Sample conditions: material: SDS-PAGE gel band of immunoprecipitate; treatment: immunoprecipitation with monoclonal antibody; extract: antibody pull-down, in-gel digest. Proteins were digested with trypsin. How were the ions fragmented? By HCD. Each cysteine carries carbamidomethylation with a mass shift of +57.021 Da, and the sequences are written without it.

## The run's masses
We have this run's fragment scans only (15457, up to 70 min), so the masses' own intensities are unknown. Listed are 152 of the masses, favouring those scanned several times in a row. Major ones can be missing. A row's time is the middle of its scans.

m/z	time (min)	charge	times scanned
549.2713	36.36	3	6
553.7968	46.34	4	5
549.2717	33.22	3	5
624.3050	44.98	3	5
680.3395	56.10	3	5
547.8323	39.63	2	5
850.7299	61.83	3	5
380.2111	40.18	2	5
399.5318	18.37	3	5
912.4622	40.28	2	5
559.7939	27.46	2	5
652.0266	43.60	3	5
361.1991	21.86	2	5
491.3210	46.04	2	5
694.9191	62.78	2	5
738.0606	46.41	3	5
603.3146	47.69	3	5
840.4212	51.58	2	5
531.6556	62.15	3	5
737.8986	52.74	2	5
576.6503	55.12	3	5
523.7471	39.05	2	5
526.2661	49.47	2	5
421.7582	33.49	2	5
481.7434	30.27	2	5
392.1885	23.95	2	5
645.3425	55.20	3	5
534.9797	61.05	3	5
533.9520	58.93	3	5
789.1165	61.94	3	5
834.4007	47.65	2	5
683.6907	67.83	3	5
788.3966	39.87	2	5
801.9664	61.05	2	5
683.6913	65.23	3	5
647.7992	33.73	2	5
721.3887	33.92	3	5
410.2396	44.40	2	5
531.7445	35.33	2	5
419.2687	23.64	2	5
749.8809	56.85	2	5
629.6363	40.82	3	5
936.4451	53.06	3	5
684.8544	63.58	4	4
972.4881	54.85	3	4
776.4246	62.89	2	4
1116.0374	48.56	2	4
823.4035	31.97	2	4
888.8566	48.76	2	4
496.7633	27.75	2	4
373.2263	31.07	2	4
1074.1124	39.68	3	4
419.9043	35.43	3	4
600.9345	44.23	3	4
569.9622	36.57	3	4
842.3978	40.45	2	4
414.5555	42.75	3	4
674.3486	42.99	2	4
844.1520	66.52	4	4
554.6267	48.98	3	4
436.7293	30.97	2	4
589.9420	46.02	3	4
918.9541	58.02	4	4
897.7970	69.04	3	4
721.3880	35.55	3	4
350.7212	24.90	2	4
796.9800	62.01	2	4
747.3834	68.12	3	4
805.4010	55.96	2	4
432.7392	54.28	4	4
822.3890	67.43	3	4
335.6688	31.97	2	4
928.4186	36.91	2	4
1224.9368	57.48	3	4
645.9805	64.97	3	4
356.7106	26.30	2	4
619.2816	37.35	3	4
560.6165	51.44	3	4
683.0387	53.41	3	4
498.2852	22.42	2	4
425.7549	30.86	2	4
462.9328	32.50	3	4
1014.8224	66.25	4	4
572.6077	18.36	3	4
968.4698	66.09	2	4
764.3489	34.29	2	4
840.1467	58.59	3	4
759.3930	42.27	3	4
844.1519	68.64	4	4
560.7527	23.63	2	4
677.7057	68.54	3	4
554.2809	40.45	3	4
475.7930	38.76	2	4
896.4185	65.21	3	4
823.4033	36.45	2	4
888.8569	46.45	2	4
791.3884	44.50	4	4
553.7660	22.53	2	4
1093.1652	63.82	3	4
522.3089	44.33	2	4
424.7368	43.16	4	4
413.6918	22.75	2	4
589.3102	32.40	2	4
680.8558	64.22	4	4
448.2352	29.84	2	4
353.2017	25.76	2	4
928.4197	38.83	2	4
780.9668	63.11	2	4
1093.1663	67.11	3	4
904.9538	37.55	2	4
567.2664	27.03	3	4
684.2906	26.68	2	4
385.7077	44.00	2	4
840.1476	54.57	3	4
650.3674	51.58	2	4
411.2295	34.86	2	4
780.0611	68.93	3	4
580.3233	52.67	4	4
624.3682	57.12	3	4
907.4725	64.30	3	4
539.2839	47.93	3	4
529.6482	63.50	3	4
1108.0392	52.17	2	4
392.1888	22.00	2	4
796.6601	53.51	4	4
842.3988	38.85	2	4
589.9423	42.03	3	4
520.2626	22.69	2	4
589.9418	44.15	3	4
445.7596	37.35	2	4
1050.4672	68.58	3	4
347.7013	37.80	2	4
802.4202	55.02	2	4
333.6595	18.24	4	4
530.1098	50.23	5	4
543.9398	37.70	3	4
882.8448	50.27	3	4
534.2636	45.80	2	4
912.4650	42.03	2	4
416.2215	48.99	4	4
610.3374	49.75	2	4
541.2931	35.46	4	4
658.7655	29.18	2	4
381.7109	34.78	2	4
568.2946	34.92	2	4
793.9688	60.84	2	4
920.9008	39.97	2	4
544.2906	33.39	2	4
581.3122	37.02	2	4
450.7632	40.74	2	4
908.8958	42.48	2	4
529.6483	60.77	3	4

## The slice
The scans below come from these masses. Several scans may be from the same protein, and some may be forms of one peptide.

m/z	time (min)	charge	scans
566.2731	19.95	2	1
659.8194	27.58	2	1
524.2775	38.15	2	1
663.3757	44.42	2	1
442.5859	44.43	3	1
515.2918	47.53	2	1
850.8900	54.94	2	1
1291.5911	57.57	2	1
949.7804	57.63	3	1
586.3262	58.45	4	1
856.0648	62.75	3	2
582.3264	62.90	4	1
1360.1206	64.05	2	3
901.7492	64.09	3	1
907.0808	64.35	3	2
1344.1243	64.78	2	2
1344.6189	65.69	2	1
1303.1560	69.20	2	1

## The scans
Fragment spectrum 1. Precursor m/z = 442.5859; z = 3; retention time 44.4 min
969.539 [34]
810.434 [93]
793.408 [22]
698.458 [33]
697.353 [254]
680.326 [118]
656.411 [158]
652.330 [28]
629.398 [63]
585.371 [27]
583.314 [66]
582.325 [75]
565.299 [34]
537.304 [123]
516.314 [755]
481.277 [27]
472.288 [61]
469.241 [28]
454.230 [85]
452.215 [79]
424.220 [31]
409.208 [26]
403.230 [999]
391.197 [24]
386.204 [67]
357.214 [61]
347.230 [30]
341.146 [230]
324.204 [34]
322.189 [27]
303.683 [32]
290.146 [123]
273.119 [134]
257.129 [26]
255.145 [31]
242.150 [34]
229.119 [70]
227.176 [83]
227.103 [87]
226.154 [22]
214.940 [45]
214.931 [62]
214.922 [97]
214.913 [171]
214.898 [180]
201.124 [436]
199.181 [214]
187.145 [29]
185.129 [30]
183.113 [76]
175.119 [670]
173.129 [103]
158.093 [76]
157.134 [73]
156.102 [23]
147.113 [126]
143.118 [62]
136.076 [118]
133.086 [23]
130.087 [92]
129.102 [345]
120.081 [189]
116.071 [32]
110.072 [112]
Identified fragments:
y1 +R 175.119
y2 +D 290.146
y3 +L 403.230
y4 +L 516.314
y5 +I 629.398
y8 +PEN 969.539
b2 +DL 229.119
b3 +K 357.214
b5 +PE 583.314
b6 +N 697.353
b7 +I 810.434
y1-NH3 158.093
y2-NH3 273.119
y3-NH3 386.204
b5-H2O 565.299
b6-NH3 680.326
b7-NH3 793.408
a2 201.124
int(IL-CO) 199.181
int(KP) 226.154
int(PE) 227.103
int(IL) 227.176
int(PEN) 341.146
int(PENI) 454.230
int(KPEN) 469.241
Putative peptide: DLKPENILLDR (confident, 99%)

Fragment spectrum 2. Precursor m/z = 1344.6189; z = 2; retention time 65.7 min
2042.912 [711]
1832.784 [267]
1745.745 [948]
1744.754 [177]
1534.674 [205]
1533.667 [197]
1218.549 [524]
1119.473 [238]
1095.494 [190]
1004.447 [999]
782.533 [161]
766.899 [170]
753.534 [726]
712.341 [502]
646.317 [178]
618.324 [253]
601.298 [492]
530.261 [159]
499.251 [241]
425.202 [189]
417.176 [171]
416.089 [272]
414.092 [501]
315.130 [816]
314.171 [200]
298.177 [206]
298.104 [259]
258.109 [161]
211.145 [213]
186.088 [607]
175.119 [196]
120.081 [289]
Identified fragments:
y1 +R 175.119
y5 712.341
y7 +YE 1004.447
y8 +D 1119.473
y9 +V 1218.549
y11 +WQ(deam) 1533.667
y13 +PD 1745.745
y14 +S 1832.784
y16 +PL 2042.912
y17^2+ +F 1095.494
b2 +GQ 186.088
b3 +E 315.130
b5 +LA 499.251
b6 +F 646.317
b3-NH3 298.104
a6 618.324
int(PL) 211.145
int(QE) 258.109
int(PLS) 298.177
int(ELA) 314.171
imm(F) 120.081
y11 iso1 1534.674
Putative peptide: GQELAFPLSPDWQ(deam)VDYESYTWR (confident, 98%)

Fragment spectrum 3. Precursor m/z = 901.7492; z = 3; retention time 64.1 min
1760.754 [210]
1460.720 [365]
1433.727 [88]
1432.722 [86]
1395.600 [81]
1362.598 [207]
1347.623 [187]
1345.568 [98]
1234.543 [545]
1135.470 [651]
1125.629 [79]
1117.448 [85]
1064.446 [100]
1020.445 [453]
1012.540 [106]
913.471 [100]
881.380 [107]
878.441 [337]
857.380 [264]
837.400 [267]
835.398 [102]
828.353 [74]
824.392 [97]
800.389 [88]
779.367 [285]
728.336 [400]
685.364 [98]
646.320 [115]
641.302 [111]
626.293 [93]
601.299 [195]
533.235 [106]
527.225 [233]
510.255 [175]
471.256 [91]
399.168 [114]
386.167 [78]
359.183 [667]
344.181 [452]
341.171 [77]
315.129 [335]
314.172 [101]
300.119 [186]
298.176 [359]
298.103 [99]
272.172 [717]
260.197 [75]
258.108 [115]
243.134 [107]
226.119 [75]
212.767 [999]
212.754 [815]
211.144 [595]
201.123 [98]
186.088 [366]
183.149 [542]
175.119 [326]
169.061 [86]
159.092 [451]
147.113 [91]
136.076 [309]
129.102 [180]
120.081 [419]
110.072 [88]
Against scan 2, this peptide measures about 15.00 Da heavier. Shared peaks include scan 2's b2, b3, b6 and y1. Shifted by that mass: scan 2's y13 to 1760.754.
Identified fragments:
y1 +R 175.119
y4 +YTW(ox) 641.302
y5 +S 728.336
y6 +E 857.380
y7 +Y 1020.445
y8 +D 1135.470
y9 +V 1234.543
y10 +Q 1362.598
y13 +PDW 1760.754
b2 +GQ 186.088
b3 +E 315.129
b6 +LAF 646.320
y2-H2O 359.183
y10-NH3 1345.568
b2-NH3 169.061
b3-NH3 298.103
int(PLS) 298.176
int(SPD) 300.119
int(ELA) 314.172
int(PDW) 399.168
int(PLSPD) 510.255
int(PDWQ) 527.225
int(PDWQV) 626.293
imm(F) 120.081
imm(Y) 136.076
imm(W) 159.092
Putative peptide: GQELAFPLSPDWQVDYESYTW(ox)R (leaning, 70%)

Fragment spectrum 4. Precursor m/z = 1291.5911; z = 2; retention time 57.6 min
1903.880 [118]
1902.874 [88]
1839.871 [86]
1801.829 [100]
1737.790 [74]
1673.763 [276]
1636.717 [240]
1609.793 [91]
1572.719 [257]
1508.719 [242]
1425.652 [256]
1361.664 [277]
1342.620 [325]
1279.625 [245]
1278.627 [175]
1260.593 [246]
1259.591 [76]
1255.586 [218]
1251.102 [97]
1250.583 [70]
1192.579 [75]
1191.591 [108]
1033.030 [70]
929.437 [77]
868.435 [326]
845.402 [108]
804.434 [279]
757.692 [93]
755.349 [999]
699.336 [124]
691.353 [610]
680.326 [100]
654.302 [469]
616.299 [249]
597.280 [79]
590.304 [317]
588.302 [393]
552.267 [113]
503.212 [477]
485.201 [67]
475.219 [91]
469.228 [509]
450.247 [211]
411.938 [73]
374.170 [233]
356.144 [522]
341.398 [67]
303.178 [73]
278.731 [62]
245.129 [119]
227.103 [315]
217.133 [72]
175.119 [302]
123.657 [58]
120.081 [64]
Identified fragments:
y1 +R 175.119
y2 +Q 303.178
y3 +F 450.247
y4 +M(ox) 597.280
y5 +G 654.302
y6 +T 755.349
y7 +I 868.435
y10 +CNL 1255.586
y11 +S 1342.620
y13 +FM(ox) 1636.717
y14 +T 1737.790
b2 +FP 245.129
b3 +E 374.170
b4 +E 503.212
b5 +L 616.299
b7 +TQ 845.402
y5-CH4SO 590.304
y6-CH4SO 691.353
y7-CH4SO 804.434
y10-CH4SO 1191.591
y11-CH4SO 1278.627
y12-CH4SO 1425.652
y13-CH4SO 1572.719
y15-CH4SO 1801.829
y16-CH4SO 1902.874
b4-H2O 485.201
b6-H2O 699.336
a2 217.133
a4 475.219
a5 588.302
prec-CH4SO^2+ 1259.591
int(PE) 227.103
int(PEE) 356.144
int(PEEL) 469.228
imm(F) 120.081
y11-CH4SO iso1 1279.625
y16-CH4SO iso1 1903.880
Putative peptide: FPEELTQTFM(ox)SCNLITGM(ox)FQR (confident, 99%)

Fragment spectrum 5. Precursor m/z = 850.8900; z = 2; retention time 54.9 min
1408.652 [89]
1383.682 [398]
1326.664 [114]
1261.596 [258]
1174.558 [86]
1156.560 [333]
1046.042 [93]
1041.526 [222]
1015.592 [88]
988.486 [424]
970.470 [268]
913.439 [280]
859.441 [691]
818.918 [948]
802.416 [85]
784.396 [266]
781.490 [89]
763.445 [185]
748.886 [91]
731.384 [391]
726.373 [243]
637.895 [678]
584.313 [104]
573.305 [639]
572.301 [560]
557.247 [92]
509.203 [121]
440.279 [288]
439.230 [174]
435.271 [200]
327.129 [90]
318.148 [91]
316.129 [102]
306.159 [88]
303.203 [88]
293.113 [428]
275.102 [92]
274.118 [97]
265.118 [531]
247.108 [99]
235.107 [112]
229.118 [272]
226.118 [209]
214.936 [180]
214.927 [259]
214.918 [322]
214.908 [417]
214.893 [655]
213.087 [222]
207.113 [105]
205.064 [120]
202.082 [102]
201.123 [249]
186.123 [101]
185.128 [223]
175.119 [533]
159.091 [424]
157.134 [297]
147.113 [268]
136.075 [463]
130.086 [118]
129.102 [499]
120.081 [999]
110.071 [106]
Identified fragments:
y1 +K 147.113
y3 +VG 303.203
y5 +QH(ox) 584.313
y6 +F 731.384
y7 +A 802.416
y8 +G 859.441
y9 +E 988.486
y10 +W 1174.558
y11 +S 1261.596
y12 +F 1408.652
b2 +EY 293.113
y1-H2O 129.102
y1-NH3 130.086
y2-H2O 186.123
y4-NH3 439.230
y9-H2O 970.470
y10-H2O 1156.560
b2-H2O 275.102
b4-H2O 509.203
a2 265.118
imm(H) 110.071
imm(F) 120.081
imm(Y) 136.075
imm(W) 159.091
Putative peptide: EYFSWEGAFQH(ox)VGK (leaning, 75%)

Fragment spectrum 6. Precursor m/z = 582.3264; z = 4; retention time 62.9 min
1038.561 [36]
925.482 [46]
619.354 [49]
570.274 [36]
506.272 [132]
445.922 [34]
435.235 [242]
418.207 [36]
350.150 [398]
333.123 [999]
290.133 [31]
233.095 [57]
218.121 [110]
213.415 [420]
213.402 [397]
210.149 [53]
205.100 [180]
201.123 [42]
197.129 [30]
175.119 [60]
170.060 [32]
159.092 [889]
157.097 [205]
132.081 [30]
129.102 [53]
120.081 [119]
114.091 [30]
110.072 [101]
Identified fragments:
y1 +R 175.119
y3 +PY 435.235
y3^2+ 218.121
y4 +A 506.272
y5 +L 619.354
b5 570.274
b8 +LLE 925.482
b9 +I 1038.561
y3-NH3 418.207
imm(H) 110.072
Putative peptide: TTHMVLLEIIKEEGLLAPYR (fairly confident, 90%)

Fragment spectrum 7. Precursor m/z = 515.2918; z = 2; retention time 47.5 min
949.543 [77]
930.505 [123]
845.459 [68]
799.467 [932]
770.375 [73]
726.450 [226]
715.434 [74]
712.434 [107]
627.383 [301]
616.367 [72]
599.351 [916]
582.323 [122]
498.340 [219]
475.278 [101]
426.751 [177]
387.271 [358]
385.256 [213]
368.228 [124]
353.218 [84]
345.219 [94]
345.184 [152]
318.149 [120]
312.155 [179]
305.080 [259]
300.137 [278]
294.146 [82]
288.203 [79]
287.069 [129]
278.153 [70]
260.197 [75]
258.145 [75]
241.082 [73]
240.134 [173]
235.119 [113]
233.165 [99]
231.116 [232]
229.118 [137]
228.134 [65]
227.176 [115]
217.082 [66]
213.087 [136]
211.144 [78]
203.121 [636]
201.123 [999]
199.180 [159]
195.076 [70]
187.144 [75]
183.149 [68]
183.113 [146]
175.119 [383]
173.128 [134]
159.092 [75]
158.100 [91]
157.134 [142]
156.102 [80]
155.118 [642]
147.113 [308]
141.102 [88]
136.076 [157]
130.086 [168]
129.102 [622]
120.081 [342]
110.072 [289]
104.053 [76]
Identified fragments:
y1 +R 175.119
y2 +I 288.203
y3 +V 387.271
y5 +PD 599.351
y6 +I 712.434
y7 +S 799.467
y8 +M 930.505
b2 +VM 231.116
b3 +S 318.149
y5-NH3 582.323
b3-H2O 300.137
a2 203.121
int(PDV) 312.155
imm(M) 104.053
Putative peptide: VMSIPDVIR (confident, 99%)

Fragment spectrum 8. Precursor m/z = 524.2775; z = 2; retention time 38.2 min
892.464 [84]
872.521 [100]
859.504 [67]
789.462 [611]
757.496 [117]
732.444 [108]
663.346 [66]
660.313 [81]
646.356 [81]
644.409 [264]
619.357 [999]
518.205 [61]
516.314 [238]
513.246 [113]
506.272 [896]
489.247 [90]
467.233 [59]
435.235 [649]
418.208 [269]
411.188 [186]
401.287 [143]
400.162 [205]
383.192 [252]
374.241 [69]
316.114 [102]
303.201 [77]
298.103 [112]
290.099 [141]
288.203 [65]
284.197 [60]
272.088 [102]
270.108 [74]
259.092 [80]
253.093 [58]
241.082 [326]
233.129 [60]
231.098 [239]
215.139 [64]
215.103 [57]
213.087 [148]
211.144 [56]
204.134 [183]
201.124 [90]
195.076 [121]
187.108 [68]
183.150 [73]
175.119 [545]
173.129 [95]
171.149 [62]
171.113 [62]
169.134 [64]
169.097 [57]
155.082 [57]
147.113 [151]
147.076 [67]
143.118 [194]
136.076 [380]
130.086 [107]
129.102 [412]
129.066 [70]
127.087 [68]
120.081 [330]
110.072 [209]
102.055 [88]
Against scan 6, this peptide measures about 1278.74 Da lighter. Shared peaks include scan 6's y1, y3, y4 and y5.
Identified fragments:
y1 +R 175.119
y3 +PY 435.235
y4 +A 506.272
y5 +L 619.357
y6 +L 732.444
y7 +G 789.462
b2 +EE 259.092
b3 +G 316.114
y3-NH3 418.208
y4-NH3 489.247
b2-H2O 241.082
b3-H2O 298.103
b4-H2O 411.188
a1 102.055
a2 231.098
int(GL-CO) 143.118
int(AP) 169.097
int(GL) 171.113
int(GLL) 284.197
imm(Y) 136.076
Putative peptide: EEGLLAPYR (confident, 99%)

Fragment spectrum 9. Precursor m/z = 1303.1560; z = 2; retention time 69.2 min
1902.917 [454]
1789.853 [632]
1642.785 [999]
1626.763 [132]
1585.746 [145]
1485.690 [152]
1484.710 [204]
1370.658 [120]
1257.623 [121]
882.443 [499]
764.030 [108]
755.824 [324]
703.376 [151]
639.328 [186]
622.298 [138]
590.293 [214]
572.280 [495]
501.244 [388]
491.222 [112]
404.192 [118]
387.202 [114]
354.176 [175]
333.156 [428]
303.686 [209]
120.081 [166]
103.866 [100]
Identified fragments:
y4 639.328
y7 +SGV 882.443
y12 1370.658
y13 +N 1484.710
y14 +T 1585.746
y15 +G 1642.785
y16 +F 1789.853
y17 +L 1902.917
b3 +NAF 333.156
b4 +A 404.192
b5 +S 491.222
b6 +V 590.293
b7 +I 703.376
y4-NH3 622.298
b6-H2O 572.280
imm(F) 120.081
Putative peptide: NAFASVILFGTNNSSSISGVW(diox)VFR (tentative, 40%)

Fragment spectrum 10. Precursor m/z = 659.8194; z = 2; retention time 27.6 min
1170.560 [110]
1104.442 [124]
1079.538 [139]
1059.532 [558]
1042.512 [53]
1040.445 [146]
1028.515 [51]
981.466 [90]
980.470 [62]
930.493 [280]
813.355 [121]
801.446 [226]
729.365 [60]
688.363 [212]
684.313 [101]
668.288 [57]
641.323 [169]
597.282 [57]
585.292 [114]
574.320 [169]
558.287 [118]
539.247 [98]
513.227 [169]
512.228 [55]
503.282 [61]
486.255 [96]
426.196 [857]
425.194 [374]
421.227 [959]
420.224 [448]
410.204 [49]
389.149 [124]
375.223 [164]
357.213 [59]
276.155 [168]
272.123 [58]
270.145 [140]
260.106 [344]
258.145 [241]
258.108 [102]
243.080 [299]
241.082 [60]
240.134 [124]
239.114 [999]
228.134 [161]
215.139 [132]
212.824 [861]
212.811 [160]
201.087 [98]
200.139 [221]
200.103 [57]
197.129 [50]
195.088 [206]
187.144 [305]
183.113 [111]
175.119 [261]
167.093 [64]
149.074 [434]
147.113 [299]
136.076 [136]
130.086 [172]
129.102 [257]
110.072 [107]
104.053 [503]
Identified fragments:
y1 +K 147.113
y2 +E 276.155
y3 +V 375.223
y4 +Q 503.282
y5 +A 574.320
y6 +N 688.363
y7 +L 801.446
y8 +E 930.493
y9 +E 1059.532
b2 +MQ 260.106
b3 +E 389.149
y1-H2O 129.102
y1-NH3 130.086
y2-H2O 258.145
y3-H2O 357.213
y4-NH3 486.255
y9-NH3 1042.512
y10-NH3 1170.560
y10-H2O^2+ 585.292
b2-NH3 243.080
imm(M) 104.053
Putative peptide: MQEELNAQVEK (confident, 99%)

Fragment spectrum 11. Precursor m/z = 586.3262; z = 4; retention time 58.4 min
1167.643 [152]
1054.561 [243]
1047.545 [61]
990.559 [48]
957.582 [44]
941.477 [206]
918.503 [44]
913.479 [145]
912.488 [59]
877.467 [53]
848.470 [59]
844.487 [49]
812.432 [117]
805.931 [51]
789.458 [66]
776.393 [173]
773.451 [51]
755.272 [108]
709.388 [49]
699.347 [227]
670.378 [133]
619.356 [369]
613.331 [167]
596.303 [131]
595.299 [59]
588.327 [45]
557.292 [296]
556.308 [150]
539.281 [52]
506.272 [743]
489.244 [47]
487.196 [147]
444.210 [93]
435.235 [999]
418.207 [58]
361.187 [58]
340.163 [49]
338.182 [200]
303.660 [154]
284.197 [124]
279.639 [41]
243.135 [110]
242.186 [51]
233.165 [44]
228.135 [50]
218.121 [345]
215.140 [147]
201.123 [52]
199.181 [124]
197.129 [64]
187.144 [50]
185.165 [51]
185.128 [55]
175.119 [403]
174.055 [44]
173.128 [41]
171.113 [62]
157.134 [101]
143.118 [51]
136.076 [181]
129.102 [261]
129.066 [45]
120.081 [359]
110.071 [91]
Relative to scan 6, the neutral mass is about 16.00 Da heavier. The peaks in common include scan 6's y1, y3, y3^2+, y4 and y5. Shifted by that mass: that scan's b8 to 941.477, b9 to 1054.561.
Identified fragments:
y1 +R 175.119
y2 +Y 338.182
y3 +P 435.235
y3^2+ 218.121
y4 +A 506.272
y5 +L 619.356
y7 +GL 789.458
y8 +E 918.503
y9 +E 1047.545
y10^2+ +K 588.327
b3 +TTH 340.163
b4 +M(ox) 487.196
b6 +VL 699.347
b7 +L 812.432
b8 +E 941.477
b9 +I 1054.561
b10 +I 1167.643
b14^2+ 805.931
y3-NH3 418.207
y4-NH3 489.244
b9-CH4SO 990.559
a8 913.479
int(GL-CO) 143.118
int(LA-CO) 157.134
int(GL) 171.113
int(LA) 185.128
int(LE-CO) 215.140
int(IK) 242.186
int(LE) 243.135
int(GLL) 284.197
int(KEEG) 444.210
imm(H) 110.071
imm(Y) 136.076
Putative peptide: TTHM(ox)VLLEIIKEEGLLAPYR (confident, 99%)

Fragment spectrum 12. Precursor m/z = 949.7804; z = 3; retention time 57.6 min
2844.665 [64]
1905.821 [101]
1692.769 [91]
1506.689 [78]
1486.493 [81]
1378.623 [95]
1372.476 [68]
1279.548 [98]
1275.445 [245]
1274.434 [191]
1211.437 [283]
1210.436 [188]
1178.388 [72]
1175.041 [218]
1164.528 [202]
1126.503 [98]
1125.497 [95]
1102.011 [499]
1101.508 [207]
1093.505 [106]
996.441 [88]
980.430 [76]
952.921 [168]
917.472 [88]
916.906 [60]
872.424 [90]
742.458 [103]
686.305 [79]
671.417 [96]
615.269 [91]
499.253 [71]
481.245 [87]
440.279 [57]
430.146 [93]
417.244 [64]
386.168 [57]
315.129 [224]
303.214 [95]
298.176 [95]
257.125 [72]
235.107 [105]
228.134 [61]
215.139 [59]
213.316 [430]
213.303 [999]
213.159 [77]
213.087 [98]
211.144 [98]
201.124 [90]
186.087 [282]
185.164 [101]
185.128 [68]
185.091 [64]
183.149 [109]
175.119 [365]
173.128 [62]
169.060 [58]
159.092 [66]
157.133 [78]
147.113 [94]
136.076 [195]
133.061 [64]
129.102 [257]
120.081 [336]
Compared with scan 2, the neutral mass is about 159.10 Da heavier. The peaks in common include that scan's b2, b3 and b5. Moved by the same mass, divided by the ion's charge: that scan's y11 to 1692.769 (y12 here), y17^2+ to 1175.041 (y18^2+ here).
Identified fragments:
y1 +K 147.113
y2 +R 303.214
y6 872.424
y8 +YE 1164.528
y9 +D 1279.548
y10 +V 1378.623
y11 +Q 1506.689
y12 +W 1692.769
y14^2+ +PD 952.921
y15^2+ +S 996.441
y17^2+ +PL 1101.508
y18^2+ +F 1175.041
b2 +GQ 186.087
b3 +E 315.129
b5 +LA 499.253
y1-H2O 129.102
b2-NH3 169.060
b5-H2O 481.245
int(PLS) 298.176
imm(F) 120.081
imm(Y) 136.076
imm(W) 159.092
y17^2+ iso1 1102.011
Putative peptide: GQELAFPLSPDWQVDYESYTW(diox)RK (fairly confident, 85%)

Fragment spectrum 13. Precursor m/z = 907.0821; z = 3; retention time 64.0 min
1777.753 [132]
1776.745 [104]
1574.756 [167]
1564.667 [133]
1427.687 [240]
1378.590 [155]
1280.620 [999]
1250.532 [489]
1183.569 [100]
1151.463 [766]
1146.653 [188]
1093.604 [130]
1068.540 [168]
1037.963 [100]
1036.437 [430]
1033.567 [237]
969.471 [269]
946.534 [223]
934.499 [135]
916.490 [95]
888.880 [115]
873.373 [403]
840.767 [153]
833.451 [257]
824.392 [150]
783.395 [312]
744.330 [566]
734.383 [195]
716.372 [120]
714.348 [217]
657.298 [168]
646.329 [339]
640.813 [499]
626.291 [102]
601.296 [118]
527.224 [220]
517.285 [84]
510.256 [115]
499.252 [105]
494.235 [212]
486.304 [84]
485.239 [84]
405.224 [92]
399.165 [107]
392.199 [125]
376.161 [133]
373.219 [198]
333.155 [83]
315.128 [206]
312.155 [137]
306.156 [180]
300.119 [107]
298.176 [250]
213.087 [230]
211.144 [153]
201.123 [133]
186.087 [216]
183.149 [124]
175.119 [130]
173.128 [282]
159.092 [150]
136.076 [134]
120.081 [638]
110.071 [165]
Compared with scan 12, this peptide measures about 128.09 Da lighter. Shared peaks include scan 12's b2, b3 and b5. Shifted by that mass: scan 12's y2 to 175.119 (y1 here), y6 to 744.330 (y5 here), y8 to 1036.437 (y7 here), y9 to 1151.463 (y8 here), y10 to 1250.532 (y9 here).
Identified fragments:
y1 +R 175.119
y3 +TW(diox) 494.235
y4 +Y 657.298
y5 +S 744.330
y6 +E 873.373
y7 +Y 1036.437
y8 +D 1151.463
y9 +V 1250.532
y10 +Q 1378.590
y11 +W 1564.667
y13 +PD 1776.745
y13^2+ 888.880
b2 +GQ 186.087
b3 +E 315.128
b5 +LA 499.252
y2-NH3 376.161
int(LS-CO) 173.128
int(PL-CO) 183.149
int(LS) 201.123
int(PL) 211.144
int(PD) 213.087
int(PLS) 298.176
int(SPD) 300.119
int(PDW) 399.165
int(PLSPD) 510.256
int(PDWQ) 527.224
int(PDWQV) 626.291
imm(F) 120.081
imm(Y) 136.076
imm(W) 159.092
y13 iso1 1777.753
Putative peptide: GQELAFPLSPDWQVDYESYTW(diox)R (fairly confident, 90%)

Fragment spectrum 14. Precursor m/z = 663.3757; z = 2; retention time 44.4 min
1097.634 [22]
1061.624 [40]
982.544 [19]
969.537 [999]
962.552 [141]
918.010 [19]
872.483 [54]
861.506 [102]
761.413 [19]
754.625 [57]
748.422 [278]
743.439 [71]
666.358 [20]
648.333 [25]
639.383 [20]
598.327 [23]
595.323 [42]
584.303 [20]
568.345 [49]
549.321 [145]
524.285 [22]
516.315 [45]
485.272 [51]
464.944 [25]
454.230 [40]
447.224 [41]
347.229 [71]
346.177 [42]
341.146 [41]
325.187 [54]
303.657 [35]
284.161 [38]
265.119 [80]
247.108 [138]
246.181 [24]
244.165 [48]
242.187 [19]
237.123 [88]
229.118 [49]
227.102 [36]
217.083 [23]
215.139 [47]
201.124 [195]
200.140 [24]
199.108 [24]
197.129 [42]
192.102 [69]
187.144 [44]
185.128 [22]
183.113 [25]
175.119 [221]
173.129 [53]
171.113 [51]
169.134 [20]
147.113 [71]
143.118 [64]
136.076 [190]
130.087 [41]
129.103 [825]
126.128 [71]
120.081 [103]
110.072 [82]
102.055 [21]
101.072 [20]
The same neutral mass as scan 1, at another charge and at about the same time. Shared peaks include scan 1's b2, y1, y4 and y8.
Identified fragments:
y1 +R 175.119
y4 +LLD 516.315
y6 +NI 743.439
y7 +E 872.483
y8 +P 969.537
y8^2+ 485.272
y9 +K 1097.634
y9^2+ 549.321
b2 +DL 229.118
a2 201.124
int(PEN) 341.146
int(PENI) 454.230
imm(E) 102.055
Putative peptide: DLKPENILLDR (fairly confident, 95%)
Probable co-eluting peptide: YTVTLGGTSVTVK, 2+, precursor 663.37. Ions: y1 147.113, y2 246.181, b2 265.119, y3 347.229, y8 748.422, y9 861.506, y10 962.552, y11 1061.624

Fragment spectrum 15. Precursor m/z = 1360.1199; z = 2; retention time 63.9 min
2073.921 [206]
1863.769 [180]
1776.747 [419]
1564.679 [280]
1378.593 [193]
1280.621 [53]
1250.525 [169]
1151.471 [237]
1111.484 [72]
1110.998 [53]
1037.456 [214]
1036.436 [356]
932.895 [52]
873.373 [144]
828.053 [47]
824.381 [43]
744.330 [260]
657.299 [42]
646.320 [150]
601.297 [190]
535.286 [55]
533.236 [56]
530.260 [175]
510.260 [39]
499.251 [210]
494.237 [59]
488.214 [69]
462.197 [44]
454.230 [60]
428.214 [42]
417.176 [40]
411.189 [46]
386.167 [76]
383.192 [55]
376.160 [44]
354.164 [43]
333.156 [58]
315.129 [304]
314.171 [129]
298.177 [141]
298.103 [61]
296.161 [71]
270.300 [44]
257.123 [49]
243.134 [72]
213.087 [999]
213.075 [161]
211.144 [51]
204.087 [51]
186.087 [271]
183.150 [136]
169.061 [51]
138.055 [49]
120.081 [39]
Same neutral mass as scan 13, in a different charge state and at about the same time. The peaks in common include that scan's y5, y6, y7, y8, y9, y10, y11 and y13.
Identified fragments:
y3 +TW(diox)R 494.237
y4 +Y 657.299
y5 +S 744.330
y6 +E 873.373
y7 +Y 1036.436
y8 +D 1151.471
y9 +V 1250.525
y10 +Q 1378.593
y11 +W 1564.679
y13 +PD 1776.747
y14 +S 1863.769
y16 +PL 2073.921
y16^2+ 1037.456
y17^2+ +F 1110.998
b2 +GQ 186.087
b3 +E 315.129
b4 +L 428.214
b5 +A 499.251
b6 +F 646.320
y2-NH3 376.160
b2-NH3 169.061
b3-NH3 298.103
b4-NH3 411.189
int(PL-CO) 183.150
int(PL) 211.144
int(PD) 213.087
int(EL) 243.134
int(ELA-H2O) 296.161
int(PLS) 298.177
int(ELA) 314.171
int(PLSPD) 510.260
imm(F) 120.081
Putative peptide: GQELAFPLSPDWQVDYESYTW(diox)R (fairly confident, 85%)

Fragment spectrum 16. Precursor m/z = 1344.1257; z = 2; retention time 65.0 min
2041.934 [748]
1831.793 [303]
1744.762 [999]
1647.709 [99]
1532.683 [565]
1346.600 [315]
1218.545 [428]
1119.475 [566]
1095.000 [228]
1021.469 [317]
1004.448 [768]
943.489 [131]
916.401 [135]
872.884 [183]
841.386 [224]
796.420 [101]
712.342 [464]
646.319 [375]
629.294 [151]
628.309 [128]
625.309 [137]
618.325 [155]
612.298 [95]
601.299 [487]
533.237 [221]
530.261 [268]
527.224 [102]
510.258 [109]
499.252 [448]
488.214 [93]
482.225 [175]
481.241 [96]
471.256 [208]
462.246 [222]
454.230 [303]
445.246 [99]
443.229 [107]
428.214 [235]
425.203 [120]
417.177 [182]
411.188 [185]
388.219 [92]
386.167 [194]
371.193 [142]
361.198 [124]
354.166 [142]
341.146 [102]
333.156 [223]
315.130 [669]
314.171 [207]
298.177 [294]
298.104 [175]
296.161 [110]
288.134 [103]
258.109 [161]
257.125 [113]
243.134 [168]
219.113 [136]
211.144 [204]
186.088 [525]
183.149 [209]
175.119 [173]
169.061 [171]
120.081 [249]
Relative to scan 2, the neutral mass is about 0.99 Da lighter. Shared peaks include that scan's b3, b5, b6, y1, y5, y7, y8 and y9. Moved by the same mass, divided by the ion's charge: scan 2's y11 to 1532.683, y13 to 1744.762, y14 to 1831.793, y16 to 2041.934, y17^2+ to 1095.000.
Identified fragments:
y1 +R 175.119
y2 +W 361.198
y3 +T 462.246
y4 +Y 625.309
y5 +S 712.342
y6 +E 841.386
y7 +Y 1004.448
y8 +D 1119.475
y9 +V 1218.545
y10 +Q 1346.600
y11 +W 1532.683
y12 +D 1647.709
y13 +P 1744.762
y13^2+ 872.884
y14 +S 1831.793
y14^2+ 916.401
y16 +PL 2041.934
y16^2+ 1021.469
y17^2+ +F 1095.000
b2 +GQ 186.088
b3 +E 315.130
b4 +L 428.214
b5 +A 499.252
b6 +F 646.319
b9 +PLS 943.489
b2-NH3 169.061
b3-NH3 298.104
b4-NH3 411.188
b5-H2O 481.241
b5-NH3 482.225
b6-H2O 628.309
b6-NH3 629.294
a5 471.256
a6 618.325
int(PL-CO) 183.149
int(PL) 211.144
int(AF) 219.113
int(EL) 243.134
int(QE) 258.109
int(TW) 288.134
int(ELA-H2O) 296.161
int(PLS) 298.177
int(ELA) 314.171
int(QEL) 371.193
int(FPLS) 445.246
int(PLSPD) 510.258
int(PDWQ) 527.224
imm(F) 120.081
Putative peptide: GQELAFPLSPDWQVDYESYTWR (confident, 99%)

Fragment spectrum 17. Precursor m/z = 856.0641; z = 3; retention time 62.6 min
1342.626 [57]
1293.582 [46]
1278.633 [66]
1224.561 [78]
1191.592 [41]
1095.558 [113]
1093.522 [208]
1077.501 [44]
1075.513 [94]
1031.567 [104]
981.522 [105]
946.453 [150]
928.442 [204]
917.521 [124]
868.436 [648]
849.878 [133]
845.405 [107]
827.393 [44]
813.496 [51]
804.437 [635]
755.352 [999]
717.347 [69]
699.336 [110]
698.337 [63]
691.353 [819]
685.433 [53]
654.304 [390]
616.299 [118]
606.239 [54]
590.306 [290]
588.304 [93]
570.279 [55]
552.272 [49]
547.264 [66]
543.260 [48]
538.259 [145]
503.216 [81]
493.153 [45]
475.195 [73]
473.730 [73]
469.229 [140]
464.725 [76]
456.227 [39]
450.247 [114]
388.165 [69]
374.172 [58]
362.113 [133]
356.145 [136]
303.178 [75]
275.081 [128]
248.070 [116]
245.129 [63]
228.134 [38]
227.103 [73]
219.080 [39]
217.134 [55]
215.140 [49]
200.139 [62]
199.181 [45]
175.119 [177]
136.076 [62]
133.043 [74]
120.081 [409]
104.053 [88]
Against scan 4, the neutral mass is about 16.00 Da lighter. Recurring here: scan 4's b7, y1, y2, y3, y5, y6, y7 and y11.
Identified fragments:
y1 +R 175.119
y2 +Q 303.178
y3 +F 450.247
y5 +GM(ox) 654.304
y6 +T 755.352
y7 +I 868.436
y8 +L 981.522
y9 +N 1095.558
y11 +SC 1342.626
b2 +FP 245.129
b3 +E 374.172
b4 +E 503.216
b5 +L 616.299
b6 +T 717.347
b7 +Q 845.405
b8 +T 946.453
b9 +F 1093.522
b10 +M 1224.561
y5-CH4SO 590.306
y6-CH4SO 691.353
y7-CH4SO 804.437
y8-CH4SO 917.521
y9-CH4SO 1031.567
y10-CH4SO 1191.592
y11-CH4SO 1278.633
b6-H2O 699.336
b7-H2O 827.393
b8-H2O 928.442
b9-H2O 1075.513
b11-H2O 1293.582
a2 217.134
a5 588.304
int(NL-CO) 200.139
int(LT) 215.140
int(MS) 219.080
int(PE) 227.103
int(NL) 228.134
int(SC) 248.070
int(CN) 275.081
int(PEE) 356.145
int(SCN) 362.113
int(CNL) 388.165
int(PEEL) 469.229
int(SCNL) 475.195
int(MSCN) 493.153
int(PEELT) 570.279
int(PEELTQ) 698.337
imm(M) 104.053
imm(F) 120.081
imm(C(cam)) 133.043
Putative peptide: FPEELTQTFMSCNLITGM(ox)FQR (fairly confident, 95%)

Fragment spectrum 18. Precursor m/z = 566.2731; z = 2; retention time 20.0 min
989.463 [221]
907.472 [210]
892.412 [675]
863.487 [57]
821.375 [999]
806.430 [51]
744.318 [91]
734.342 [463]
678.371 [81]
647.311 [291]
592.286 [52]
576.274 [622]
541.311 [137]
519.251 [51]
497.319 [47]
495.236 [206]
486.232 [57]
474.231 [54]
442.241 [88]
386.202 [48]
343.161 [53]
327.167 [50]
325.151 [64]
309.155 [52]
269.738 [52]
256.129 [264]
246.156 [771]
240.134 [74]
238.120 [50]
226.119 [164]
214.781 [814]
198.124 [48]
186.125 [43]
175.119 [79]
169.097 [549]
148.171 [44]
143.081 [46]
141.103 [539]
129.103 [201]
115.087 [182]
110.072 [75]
Identified fragments:
y1 +R 175.119
y2 +A 246.156
y5 +ASD 519.251
y6 +G 576.274
y7 +A 647.311
y8 +S 734.342
y9 +S 821.375
y10 +A 892.412
y11 +P 989.463
y11^2+ 495.236
b2 +AA 143.081
b3 +P 240.134
y11-H2O^2+ 486.232
a2 115.087
int(AP-CO) 141.103
int(AP) 169.097
int(PAS-H2O) 238.120
int(PAS) 256.129
int(APAS) 327.167
int(PASS) 343.161
Putative peptide: AAPASSAGASDAR (confident, 99%)

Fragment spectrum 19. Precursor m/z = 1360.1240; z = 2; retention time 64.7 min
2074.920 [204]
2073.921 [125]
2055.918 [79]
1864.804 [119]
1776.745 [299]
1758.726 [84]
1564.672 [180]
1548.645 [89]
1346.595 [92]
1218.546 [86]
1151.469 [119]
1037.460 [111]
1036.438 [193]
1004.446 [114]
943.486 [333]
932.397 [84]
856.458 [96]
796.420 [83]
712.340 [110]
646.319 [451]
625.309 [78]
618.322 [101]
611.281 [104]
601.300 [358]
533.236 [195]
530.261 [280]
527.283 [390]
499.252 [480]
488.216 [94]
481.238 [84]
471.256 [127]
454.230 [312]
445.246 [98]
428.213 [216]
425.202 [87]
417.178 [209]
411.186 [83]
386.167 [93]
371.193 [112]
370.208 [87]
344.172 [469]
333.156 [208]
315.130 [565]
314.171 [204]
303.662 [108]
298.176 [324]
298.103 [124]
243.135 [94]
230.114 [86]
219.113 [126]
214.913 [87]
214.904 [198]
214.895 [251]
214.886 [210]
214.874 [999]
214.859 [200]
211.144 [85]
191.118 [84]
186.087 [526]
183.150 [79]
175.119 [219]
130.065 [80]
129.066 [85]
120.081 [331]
Same precursor as scan 15. A modification may sit on another residue here, which would move the fragments between the two sites. Shared peaks include scan 15's b3, b4, b5, b6, y11, y13, y16 and y16^2+.
Identified fragments:
y1 +R 175.119
y4 +YTW 625.309
y5 +S 712.340
y7 +YE 1004.446
y9 +VD 1218.546
y10 +Q 1346.595
y11 +W(diox) 1564.672
y13 +PD 1776.745
y14^2+ +S 932.397
y16 +PL 2073.921
y16^2+ 1037.460
b2 +GQ 186.087
b3 +E 315.130
b4 +L 428.213
b5 +A 499.252
b6 +F 646.319
b8 +PL 856.458
b9 +S 943.486
y2-NH3 344.172
y13-H2O 1758.726
y16-H2O 2055.918
b3-NH3 298.103
b4-NH3 411.186
b5-H2O 481.238
a5 471.256
a6 618.322
int(PL-CO) 183.150
int(AF-CO) 191.118
int(PL) 211.144
int(AF) 219.113
int(EL) 243.135
int(PLS) 298.176
int(ELA) 314.171
int(QEL) 371.193
int(FPLS) 445.246
imm(F) 120.081
y16 iso1 2074.920
Putative peptide: GQELAFPLSPDW(diox)QVDYESYTWR (fairly confident, 90%)

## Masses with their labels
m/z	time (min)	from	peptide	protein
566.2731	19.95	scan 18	AAPASSAGASDAR	LPCAT1
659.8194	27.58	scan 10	MQEELNAQVEK	SELENOS
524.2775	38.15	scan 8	EEGLLAPYR	SLC25A17
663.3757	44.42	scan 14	DLKPENILLDR	PRKX (or a close relative)
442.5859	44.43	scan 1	DLKPENILLDR	PRKX (or a close relative)
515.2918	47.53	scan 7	VMSIPDVIR	PRKX (or a close relative)
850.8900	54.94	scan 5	EYFSWEGAFQH(ox)VGK (uncertain)	EEF1G, if the peptide is right
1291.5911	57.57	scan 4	FPEELTQTFM(ox)SCNLITGM(ox)FQR	EEF1G
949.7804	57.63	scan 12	GQELAFPLSPDWQVDYESYTW(diox)RK	EEF1G
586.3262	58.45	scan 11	TTHM(ox)VLLEIIKEEGLLAPYR	SLC25A17
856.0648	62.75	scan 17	FPEELTQTFMSCNLITGM(ox)FQR	EEF1G
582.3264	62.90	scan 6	TTHMVLLEIIKEEGLLAPYR	SLC25A17
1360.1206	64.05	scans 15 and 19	GQELAFPLSPDW(diox)QVDYESYTWR	EEF1G
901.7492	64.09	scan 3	GQELAFPLSPDWQVDYESYTW(ox)R (uncertain)	EEF1G, if the peptide is right
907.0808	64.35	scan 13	GQELAFPLSPDWQVDYESYTW(diox)R	EEF1G
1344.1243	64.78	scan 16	GQELAFPLSPDWQVDYESYTWR	EEF1G
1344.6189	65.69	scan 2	GQELAFPLSPDWQ(deam)VDYESYTWR	EEF1G
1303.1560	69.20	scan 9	NAFASVILFGTNNSSSISGVW(diox)VFR (only a guess)	EEF1G, if the peptide is right

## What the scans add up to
- Scans 1, 7 and 14: 2 peptides of cAMP-dependent protein kinase catalytic subunit PRKX (PRKX, P51817, Homo sapiens). These scans cover residues 79-87 and 172-182 of its 358 residues. Each could also come from a close relative.
- Scans 2, 4, 12, 13, 15, 16, 17 and 19: 3 peptides of Elongation factor 1-gamma (EEF1G, P26641, Homo sapiens). These scans cover residues 328-348 and 379-401 of its 437 residues. Scans 3, 5 and 9 may belong here too.
- Scans 6, 8 and 11: 2 peptides of Peroxisomal membrane protein PMP34 (SLC25A17, O43808, Homo sapiens). These scans cover residues 47-66 of its 307 residues.